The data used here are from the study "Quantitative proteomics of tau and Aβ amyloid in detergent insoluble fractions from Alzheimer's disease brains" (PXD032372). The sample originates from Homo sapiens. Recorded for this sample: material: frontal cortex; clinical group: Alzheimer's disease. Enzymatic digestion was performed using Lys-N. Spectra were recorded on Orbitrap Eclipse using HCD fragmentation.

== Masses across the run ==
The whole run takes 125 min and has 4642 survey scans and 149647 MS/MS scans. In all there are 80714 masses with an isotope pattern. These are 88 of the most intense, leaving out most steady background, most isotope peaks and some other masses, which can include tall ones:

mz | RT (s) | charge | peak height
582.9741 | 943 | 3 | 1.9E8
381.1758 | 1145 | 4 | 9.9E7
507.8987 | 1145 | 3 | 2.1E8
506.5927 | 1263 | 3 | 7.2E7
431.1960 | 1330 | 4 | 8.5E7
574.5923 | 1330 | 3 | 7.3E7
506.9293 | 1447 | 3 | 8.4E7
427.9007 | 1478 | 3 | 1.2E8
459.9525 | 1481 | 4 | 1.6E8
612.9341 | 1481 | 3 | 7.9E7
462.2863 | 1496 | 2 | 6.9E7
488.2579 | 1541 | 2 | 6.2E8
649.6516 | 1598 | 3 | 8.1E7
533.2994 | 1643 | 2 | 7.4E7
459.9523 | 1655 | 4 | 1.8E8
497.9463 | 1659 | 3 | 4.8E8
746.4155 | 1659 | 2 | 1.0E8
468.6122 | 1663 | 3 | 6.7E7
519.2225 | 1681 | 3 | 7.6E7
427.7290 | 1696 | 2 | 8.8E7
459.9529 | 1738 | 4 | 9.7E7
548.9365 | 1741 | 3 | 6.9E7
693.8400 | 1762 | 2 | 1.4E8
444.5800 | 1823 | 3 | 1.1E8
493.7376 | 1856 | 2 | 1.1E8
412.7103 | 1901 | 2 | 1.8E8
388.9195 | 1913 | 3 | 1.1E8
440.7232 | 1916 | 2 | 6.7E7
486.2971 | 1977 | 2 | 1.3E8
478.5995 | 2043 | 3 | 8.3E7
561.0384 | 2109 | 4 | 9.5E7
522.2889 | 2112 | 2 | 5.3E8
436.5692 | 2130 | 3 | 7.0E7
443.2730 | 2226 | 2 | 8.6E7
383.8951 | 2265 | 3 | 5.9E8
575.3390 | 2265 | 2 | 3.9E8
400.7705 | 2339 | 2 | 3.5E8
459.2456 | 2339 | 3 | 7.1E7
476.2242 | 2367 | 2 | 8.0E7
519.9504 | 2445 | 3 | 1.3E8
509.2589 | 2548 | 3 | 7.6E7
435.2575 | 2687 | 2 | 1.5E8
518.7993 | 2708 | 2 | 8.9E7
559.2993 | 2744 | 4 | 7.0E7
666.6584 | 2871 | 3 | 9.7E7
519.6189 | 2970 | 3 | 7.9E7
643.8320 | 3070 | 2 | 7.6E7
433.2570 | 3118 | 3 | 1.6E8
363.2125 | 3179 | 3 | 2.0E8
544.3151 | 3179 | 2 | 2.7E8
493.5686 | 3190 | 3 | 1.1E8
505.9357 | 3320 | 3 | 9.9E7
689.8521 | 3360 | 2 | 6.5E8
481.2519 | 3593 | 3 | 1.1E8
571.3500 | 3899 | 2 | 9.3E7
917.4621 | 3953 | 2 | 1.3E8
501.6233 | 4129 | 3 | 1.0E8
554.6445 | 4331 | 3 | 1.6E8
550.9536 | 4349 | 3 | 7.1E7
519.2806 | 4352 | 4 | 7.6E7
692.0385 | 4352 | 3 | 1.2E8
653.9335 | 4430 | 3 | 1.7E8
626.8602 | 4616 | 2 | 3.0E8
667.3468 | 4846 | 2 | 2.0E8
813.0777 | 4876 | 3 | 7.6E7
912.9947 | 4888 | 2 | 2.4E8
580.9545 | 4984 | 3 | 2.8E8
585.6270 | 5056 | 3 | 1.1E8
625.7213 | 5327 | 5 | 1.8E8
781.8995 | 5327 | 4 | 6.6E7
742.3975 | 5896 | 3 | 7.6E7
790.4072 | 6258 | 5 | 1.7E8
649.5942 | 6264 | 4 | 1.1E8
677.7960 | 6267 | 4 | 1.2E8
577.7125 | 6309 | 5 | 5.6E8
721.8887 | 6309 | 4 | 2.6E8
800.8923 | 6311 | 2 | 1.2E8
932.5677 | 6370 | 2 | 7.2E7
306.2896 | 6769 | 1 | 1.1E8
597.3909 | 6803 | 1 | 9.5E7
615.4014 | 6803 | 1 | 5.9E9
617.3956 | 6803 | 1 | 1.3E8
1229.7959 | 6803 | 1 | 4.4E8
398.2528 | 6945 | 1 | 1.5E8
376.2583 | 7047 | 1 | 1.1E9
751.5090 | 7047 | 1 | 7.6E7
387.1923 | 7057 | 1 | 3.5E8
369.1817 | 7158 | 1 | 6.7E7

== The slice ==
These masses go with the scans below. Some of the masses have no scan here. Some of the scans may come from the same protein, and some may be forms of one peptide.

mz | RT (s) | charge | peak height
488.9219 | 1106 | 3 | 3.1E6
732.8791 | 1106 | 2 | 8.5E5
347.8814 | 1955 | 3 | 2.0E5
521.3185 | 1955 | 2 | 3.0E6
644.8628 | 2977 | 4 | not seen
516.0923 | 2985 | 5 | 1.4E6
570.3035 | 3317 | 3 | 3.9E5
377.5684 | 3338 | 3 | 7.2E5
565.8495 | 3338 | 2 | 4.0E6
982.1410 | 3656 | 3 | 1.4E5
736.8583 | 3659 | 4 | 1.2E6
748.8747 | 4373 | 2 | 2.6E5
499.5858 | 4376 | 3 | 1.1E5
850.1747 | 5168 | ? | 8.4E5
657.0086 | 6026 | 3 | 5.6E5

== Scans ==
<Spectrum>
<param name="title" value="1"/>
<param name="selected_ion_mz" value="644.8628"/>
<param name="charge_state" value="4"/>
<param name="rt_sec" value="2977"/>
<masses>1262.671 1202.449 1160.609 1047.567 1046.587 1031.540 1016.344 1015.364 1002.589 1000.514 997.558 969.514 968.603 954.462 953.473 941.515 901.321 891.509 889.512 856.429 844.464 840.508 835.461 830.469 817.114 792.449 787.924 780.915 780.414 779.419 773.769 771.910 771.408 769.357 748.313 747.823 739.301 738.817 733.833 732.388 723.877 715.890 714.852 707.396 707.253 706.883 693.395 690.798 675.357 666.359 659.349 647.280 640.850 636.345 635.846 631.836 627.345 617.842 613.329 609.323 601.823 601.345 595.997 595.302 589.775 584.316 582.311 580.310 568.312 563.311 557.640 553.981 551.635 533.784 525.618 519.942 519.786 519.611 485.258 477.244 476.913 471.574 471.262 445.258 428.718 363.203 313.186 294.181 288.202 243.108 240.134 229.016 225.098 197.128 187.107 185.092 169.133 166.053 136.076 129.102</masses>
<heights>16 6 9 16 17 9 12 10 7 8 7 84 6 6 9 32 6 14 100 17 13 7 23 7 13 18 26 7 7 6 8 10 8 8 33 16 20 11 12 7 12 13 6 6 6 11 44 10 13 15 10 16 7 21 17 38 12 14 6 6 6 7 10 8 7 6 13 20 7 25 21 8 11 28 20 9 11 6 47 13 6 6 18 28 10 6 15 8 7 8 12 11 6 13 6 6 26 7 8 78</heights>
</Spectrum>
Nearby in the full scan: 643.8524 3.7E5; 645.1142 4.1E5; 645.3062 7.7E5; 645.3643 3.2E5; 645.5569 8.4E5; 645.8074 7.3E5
What each peak is: 580.310 y4 | 693.395 y5 +I | 792.449 y6 +V | 889.512 y7 +P | 445.258 y7++ | 1002.589 y8 +I | 1046.587 y17++ | 773.769 y19+++ +VQ | 613.329 b5 | 997.558 b8 +IRD | 563.311 b9++ +Q | 1262.671 b10 +H | 631.836 b10++ | 723.877 b12++ +PS | 787.924 b13++ +K | 525.618 b13+++ | 844.464 b14++ +I | 240.134 b2-H2O | 779.419 b13-NH3++ | 835.461 b14-H2O++ | 313.186 internal PSK | 136.076 imm. Y
Putative peptide: KEVQQIRDQHPSKIPVIIERY
Probability: 99%
Other candidates: -
Protein: Microtubule-associated protein 1 light chain 3 alpha (MAP1LC3A, Q9H492)

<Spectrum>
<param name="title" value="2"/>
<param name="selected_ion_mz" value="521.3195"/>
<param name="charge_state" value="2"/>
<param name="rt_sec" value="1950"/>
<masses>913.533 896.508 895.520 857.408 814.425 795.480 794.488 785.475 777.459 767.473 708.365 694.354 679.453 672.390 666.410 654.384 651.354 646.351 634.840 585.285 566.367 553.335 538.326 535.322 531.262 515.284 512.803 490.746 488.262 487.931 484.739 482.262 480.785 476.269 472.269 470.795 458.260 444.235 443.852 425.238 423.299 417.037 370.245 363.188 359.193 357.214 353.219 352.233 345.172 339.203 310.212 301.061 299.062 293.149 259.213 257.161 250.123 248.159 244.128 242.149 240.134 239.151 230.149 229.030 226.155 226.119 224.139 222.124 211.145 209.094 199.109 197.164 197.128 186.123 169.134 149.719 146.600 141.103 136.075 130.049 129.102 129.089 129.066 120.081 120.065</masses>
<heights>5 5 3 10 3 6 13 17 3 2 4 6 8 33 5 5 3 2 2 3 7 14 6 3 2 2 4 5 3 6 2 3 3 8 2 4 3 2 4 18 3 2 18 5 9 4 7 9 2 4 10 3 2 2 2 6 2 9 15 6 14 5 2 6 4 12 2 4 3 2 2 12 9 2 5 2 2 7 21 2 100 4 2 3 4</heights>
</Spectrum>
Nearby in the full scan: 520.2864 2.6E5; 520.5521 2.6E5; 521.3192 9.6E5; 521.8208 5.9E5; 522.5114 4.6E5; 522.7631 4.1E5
What each peak is: 120.065 y1 +T | 248.159 y2 +K | 363.188 y3 +D | 476.269 y4 +L | 672.390 y6 +PV | 785.475 y7 +L | 913.533 y8 +Q | 257.161 b2 +KQ | 370.245 b3 +L | 566.367 b5 +PV | 679.453 b6 +L | 794.488 b7 +D | 230.149 y2-H2O | 345.172 y3-H2O | 458.260 y4-H2O | 654.384 y6-H2O | 767.473 y7-H2O | 895.520 y8-H2O | 896.508 y8-NH3 | 239.151 b2-H2O | 240.134 b2-NH3 | 352.233 b3-H2O | 353.219 b3-NH3 | 777.459 b7-NH3 | 512.803 p-NH3++ | 310.212 internal LPV | 339.203 internal QLP | 357.214 internal LDK | 423.299 internal LPVL | 425.238 internal PVLD | 553.335 internal PVLDK
Putative peptide: KQLPVLDKT
Probability: 99%
Other candidates: -
Protein: Microtubule-associated protein 1 light chain 3 alpha (MAP1LC3A, Q9H492) (or a close relative)

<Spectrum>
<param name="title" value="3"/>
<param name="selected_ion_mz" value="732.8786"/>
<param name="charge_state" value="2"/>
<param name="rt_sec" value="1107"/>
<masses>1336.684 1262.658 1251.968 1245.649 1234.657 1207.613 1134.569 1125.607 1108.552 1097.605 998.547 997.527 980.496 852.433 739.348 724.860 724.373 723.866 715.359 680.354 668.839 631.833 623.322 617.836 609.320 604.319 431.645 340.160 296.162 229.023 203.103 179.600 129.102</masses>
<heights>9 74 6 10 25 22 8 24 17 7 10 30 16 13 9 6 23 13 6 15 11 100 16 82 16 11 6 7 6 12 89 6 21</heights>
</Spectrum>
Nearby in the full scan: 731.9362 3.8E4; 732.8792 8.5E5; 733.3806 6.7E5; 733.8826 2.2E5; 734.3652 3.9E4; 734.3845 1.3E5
What each peak is: 203.103 y2 +PS | 340.160 y3 +H | 739.348 y6 +RDQ | 852.433 y7 +I | 980.496 y8 +Q | 1108.552 y9 +Q | 1207.613 y10 +V | 604.319 y10++ | 1336.684 y11 +E | 668.839 y11++ | 997.527 b8 | 1125.607 b9 +Q | 1262.658 b10 +H | 631.833 b10++ | 680.354 b11++ +P | 1245.649 b10-NH3 | 623.322 b10-NH3++ | 1097.605 a9 | 1234.657 a10 | 723.866 p-H2O++ | 724.373 p-NH3++
Putative peptide: KEVQQIRDQHPS
Probability: 99%
Other candidates: -
Protein: Microtubule-associated protein 1 light chain 3 alpha (MAP1LC3A, Q9H492)

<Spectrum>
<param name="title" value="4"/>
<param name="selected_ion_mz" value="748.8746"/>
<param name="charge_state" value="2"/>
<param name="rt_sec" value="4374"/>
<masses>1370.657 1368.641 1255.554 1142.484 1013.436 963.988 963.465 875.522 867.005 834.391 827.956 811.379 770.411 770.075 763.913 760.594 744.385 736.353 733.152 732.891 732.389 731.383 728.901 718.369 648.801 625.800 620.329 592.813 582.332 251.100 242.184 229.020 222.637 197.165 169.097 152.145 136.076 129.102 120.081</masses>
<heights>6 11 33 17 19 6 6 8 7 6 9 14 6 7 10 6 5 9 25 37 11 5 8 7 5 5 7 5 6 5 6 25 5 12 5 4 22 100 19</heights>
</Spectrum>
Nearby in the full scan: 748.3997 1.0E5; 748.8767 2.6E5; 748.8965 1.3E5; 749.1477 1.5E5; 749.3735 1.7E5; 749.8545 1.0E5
What each peak is: 811.379 y5 | 1013.436 y7 +SD | 1142.484 y8 +E | 1255.554 y9 +L | 1368.641 y10 +L | 242.184 b2 +KL | 120.081 imm. F | 136.076 imm. Y
Putative peptide: KLLESDYFRYY
Probability: 99%
Other candidates: -
Protein: ERO1-like protein alpha (ERO1A, Q96HE7)

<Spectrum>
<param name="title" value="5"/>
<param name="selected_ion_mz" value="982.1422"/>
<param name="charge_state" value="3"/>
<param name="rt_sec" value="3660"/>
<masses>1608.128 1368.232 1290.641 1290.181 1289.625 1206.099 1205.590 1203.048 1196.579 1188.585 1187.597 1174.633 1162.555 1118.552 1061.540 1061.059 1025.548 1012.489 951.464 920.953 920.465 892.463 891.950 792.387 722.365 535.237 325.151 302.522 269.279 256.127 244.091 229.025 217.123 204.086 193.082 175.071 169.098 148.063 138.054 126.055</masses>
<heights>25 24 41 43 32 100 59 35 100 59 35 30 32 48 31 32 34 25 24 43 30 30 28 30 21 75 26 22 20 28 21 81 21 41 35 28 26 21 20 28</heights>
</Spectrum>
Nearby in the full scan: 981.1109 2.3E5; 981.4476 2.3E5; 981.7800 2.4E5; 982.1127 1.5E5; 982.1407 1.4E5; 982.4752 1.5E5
What each peak is: 193.082 y2 +SS | 535.237 y6 | 891.950 b16++ | 920.465 b17++ +G | 1025.548 b19++ +PI | 1061.059 b20++ +A | 1118.552 b21++ +D | 1205.590 b23++ +SS | 1289.625 b25++ +PA | 175.071 y2-H2O | 1196.579 b23-H2O++ | 256.127 internal APS | 1206.099 b23++ iso1
Putative peptide: KRFPEAPSC(cam)SVSISHVGPIADSSPASSSS
Probability: 90%
Other candidates: -
Protein: PHD finger protein 24 (PHF24, Q9UPV7)

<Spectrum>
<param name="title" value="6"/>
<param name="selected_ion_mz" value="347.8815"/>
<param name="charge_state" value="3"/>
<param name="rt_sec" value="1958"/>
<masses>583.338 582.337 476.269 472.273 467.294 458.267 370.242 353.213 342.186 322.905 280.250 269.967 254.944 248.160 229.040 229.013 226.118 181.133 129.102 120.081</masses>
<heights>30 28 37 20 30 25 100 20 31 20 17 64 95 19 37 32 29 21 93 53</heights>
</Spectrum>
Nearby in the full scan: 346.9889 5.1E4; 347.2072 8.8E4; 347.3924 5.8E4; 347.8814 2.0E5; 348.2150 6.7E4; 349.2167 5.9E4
The same neutral mass as scan 2, in a different charge state and at about the same time. Shared peaks include that scan's b3, y2 and y4.
What each peak is: 248.160 y2 +KT | 476.269 y4 +LD | 370.242 b3 +KQL | 467.294 b4 +P | 458.267 y4-H2O | 120.081 b2-H2O++ | 353.213 b3-NH3
Putative peptide: KQLPVLDKT
Probability: 98%
Other candidates: -
Protein: Microtubule-associated protein 1 light chain 3 alpha (MAP1LC3A, Q9H492) (or a close relative)

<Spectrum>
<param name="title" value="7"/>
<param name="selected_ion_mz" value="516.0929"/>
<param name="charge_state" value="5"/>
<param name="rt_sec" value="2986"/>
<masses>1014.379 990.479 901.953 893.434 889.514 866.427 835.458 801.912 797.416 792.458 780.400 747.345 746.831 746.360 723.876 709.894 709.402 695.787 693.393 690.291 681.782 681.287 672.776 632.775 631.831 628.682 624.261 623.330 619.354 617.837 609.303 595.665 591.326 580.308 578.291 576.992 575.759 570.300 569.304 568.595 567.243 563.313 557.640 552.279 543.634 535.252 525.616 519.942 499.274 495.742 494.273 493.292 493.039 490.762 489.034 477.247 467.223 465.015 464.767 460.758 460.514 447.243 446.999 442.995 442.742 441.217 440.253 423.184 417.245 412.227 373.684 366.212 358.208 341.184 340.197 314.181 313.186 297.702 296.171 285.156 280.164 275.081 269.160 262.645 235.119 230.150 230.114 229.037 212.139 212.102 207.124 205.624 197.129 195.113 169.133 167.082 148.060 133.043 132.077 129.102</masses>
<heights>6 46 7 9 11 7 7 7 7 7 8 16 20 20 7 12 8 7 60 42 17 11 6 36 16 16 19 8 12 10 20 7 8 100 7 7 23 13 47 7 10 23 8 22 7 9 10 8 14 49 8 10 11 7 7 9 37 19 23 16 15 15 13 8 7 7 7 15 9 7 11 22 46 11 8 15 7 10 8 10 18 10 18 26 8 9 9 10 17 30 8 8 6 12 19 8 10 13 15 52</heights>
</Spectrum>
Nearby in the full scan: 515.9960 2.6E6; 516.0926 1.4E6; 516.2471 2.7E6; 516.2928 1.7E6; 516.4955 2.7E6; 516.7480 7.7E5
The same neutral mass as scan 1, at another charge and at about the same time. Shared peaks include scan 1's b10++, b12++, b13+++, y4, y5, y6 and y7.
What each peak is: 467.223 y3 +ERY | 580.308 y4 +I | 693.393 y5 +I | 792.458 y6 +V | 889.514 y7 +P | 499.274 b8++ | 631.831 b10++ +QH | 723.876 b12++ +PS | 525.616 b13+++ +K | 595.665 b15+++ +IP | 628.682 b16+++ +V | 493.292 y8-NH3++ | 490.762 b8-NH3++ | 835.458 b14-H2O++ | 230.150 a2 | 313.186 internal PSK
Putative peptide: KEVQQIRDQHPSKIPVIIERY
Probability: 99%
Other candidates: -
Protein: Microtubule-associated protein 1 light chain 3 alpha (MAP1LC3A, Q9H492)
Apparently also in the isolation window: KTQPNLDNC(cam)PFHDQPHL/4 at m/z 516.00, with 269.160 y2 | 358.208 b3 | 366.212 y3 | 494.273 y4 | 569.304 b5 | 746.360 y6 | 797.416 b7 | 990.479 y8

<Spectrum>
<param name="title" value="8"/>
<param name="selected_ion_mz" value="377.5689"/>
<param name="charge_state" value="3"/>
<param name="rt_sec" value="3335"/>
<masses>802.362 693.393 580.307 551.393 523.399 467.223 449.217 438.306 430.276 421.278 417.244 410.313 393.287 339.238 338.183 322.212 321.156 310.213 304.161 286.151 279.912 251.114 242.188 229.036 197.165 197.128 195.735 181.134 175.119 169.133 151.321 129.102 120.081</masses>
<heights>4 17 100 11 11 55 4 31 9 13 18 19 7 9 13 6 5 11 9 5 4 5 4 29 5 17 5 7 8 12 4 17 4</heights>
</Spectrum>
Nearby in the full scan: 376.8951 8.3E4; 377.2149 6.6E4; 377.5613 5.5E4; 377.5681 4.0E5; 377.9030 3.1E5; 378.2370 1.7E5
Against scan 7, this peptide measures about 1445.74 Da lighter. The peaks in common include that scan's y3, y4 and y5.
What each peak is: 338.183 y2 +RY | 467.223 y3 +E | 580.307 y4 +I | 693.393 y5 +I | 242.188 b2 +KI | 339.238 b3 +P | 438.306 b4 +V | 551.393 b5 +I | 321.156 y2-NH3 | 449.217 y3-H2O | 322.212 b3-NH3 | 421.278 b4-NH3 | 410.313 a4 | 523.399 a5 | 169.133 internal PV-CO | 197.128 internal PV | 286.151 internal ER | 310.213 internal IPV
Putative peptide: KIPVIIERY
Probability: 99%
Other candidates: -
Protein: Microtubule-associated protein 1 light chain 3 alpha (MAP1LC3A, Q9H492) (or a close relative)

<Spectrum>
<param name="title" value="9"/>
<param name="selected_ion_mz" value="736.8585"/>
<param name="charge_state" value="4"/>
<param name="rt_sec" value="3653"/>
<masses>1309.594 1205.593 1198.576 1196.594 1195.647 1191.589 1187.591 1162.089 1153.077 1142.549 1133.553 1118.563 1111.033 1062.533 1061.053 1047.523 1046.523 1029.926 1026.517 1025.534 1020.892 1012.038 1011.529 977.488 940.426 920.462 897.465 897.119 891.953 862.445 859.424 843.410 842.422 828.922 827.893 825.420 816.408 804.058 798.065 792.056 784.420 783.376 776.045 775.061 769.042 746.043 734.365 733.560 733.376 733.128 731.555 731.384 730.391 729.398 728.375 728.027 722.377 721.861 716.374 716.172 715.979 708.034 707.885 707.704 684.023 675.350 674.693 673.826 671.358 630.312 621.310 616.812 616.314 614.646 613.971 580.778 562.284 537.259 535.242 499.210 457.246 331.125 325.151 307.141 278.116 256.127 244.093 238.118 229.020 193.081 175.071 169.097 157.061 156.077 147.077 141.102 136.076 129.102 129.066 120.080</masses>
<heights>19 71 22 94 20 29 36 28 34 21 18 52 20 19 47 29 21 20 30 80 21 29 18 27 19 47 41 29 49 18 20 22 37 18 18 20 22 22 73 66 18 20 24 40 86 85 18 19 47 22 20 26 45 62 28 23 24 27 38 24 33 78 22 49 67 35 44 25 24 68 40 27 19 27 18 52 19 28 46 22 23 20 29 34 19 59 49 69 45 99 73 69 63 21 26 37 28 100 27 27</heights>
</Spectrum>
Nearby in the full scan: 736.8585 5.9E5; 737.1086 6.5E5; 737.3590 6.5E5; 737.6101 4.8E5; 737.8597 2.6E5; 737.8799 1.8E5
The same neutral mass as scan 5, in a different charge state and at about the same time. The peaks in common include that scan's b16++, b17++, b19++, b20++, b21++, b23++, y2 and y6.
What each peak is: 193.081 y2 +SS | 535.242 y6 | 843.410 y18++ | 729.398 b6 | 457.246 b8++ +PS | 537.259 b9++ +C(cam) | 580.778 b10++ +S | 630.312 b11++ +V | 673.826 b12++ +S | 842.422 b15++ +ISH | 891.953 b16++ +V | 920.462 b17++ +G | 613.971 b17+++ | 1025.534 b19++ +PI | 684.023 b19+++ | 1061.053 b20++ +A | 707.704 b20+++ | 1118.563 b21++ +D | 746.043 b21+++ | 1162.089 b22++ +S | 775.061 b22+++ | 1205.593 b23++ +S | 804.058 b23+++ | 175.071 y2-H2O | 1142.549 b10-H2O | 621.310 b11-H2O++ | 721.861 b13-NH3++ | 1153.077 b22-H2O++ | 1196.594 b23-H2O++ | 238.118 internal APS-H2O | 256.127 internal APS | 120.080 imm. F | 708.034 b20+++ iso1
Putative peptide: KRFPEAPSC(cam)SVSISHVGPIADSSPASSSS
Probability: 99%
Other candidates: -
Protein: PHD finger protein 24 (PHF24, Q9UPV7)

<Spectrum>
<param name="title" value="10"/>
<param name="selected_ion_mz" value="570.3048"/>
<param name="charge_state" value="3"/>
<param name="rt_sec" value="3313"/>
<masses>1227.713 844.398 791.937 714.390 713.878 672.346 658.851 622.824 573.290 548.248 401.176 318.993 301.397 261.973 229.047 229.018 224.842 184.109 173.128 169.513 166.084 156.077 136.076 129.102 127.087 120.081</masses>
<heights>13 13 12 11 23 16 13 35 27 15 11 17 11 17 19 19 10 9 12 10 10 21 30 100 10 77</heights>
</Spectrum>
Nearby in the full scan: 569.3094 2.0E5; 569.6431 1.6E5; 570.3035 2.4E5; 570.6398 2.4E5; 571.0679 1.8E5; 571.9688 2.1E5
What each peak is: 166.084 y1 +F | 129.102 b2++ +KK | 573.290 b11++ | 622.824 b12++ +V | 672.346 b13++ +V | 713.878 b14-H2O++ | 120.081 imm. F | 136.076 imm. Y
Putative peptide: KKDPDRGYGAGVVTVF
Probability: 90%
Other candidates: -
Protein: ADP-ribosylhydrolase ARH3 (ADPRS, Q9NX46)

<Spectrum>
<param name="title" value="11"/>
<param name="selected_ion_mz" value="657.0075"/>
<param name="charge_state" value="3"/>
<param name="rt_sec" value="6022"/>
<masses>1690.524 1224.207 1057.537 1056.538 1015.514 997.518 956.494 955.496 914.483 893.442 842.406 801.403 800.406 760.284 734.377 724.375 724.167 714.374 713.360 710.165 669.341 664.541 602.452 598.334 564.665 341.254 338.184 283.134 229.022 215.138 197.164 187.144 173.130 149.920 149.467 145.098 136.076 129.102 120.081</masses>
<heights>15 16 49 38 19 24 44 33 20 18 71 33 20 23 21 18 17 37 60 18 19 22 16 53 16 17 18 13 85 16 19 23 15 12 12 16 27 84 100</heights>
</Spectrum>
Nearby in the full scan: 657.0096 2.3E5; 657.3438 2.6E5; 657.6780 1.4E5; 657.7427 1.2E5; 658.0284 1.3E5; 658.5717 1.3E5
What each peak is: 338.184 y2 +RY | 598.334 y4 +FL | 842.406 y6 +ED | 955.496 y7 +L | 1056.538 y8 +T | 341.254 b3 +KVI | 713.360 b6 +PDC(cam) | 800.406 b7 +S | 997.518 b9-NH3 | 120.081 imm. F | 136.076 imm. Y | 1057.537 y8 iso1
Putative peptide: KVIPDC(cam)SLTLEDFLRY
Probability: 99%
Other candidates: -
Protein: PHD finger protein 24 (PHF24, Q9UPV7)

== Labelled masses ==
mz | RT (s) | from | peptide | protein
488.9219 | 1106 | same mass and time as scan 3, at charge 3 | KEVQQIRDQHPS | MAP1LC3A
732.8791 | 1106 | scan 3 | KEVQQIRDQHPS | MAP1LC3A
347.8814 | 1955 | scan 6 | KQLPVLDKT | MAP1LC3A (or a close relative)
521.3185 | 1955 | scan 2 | KQLPVLDKT | MAP1LC3A (or a close relative)
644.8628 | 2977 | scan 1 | KEVQQIRDQHPSKIPVIIERY | MAP1LC3A
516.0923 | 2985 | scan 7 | KEVQQIRDQHPSKIPVIIERY | MAP1LC3A
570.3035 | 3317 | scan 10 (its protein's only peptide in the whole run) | KKDPDRGYGAGVVTVF | ADPRS (rests on one peptide)
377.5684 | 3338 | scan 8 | KIPVIIERY | MAP1LC3A (or a close relative)
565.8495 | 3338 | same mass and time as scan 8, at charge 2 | KIPVIIERY | MAP1LC3A (or a close relative)
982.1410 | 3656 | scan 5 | KRFPEAPSC(cam)SVSISHVGPIADSSPASSSS | PHF24
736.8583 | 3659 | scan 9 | KRFPEAPSC(cam)SVSISHVGPIADSSPASSSS | PHF24
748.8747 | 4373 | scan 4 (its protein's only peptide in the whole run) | KLLESDYFRYY | ERO1A (rests on one peptide)
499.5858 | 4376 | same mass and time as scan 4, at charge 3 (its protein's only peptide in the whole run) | KLLESDYFRYY | ERO1A (rests on one peptide)
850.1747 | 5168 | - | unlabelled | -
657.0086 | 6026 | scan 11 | KVIPDC(cam)SLTLEDFLRY | PHF24

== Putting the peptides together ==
- Scans 1, 2, 3, 6, 7 and 8: 4 peptides of Microtubule-associated protein 1 light chain 3 alpha (MAP1LC3A, Q9H492). These scans cover residues 18-38 and 42-50 of its 121 residues. 2 of the peptides could also come from a close relative.
- Scans 5, 9 and 11: 2 peptides of PHD finger protein 24 (PHF24, Q9UPV7). These scans cover residues 211-226 and 326-354 of its 400 residues.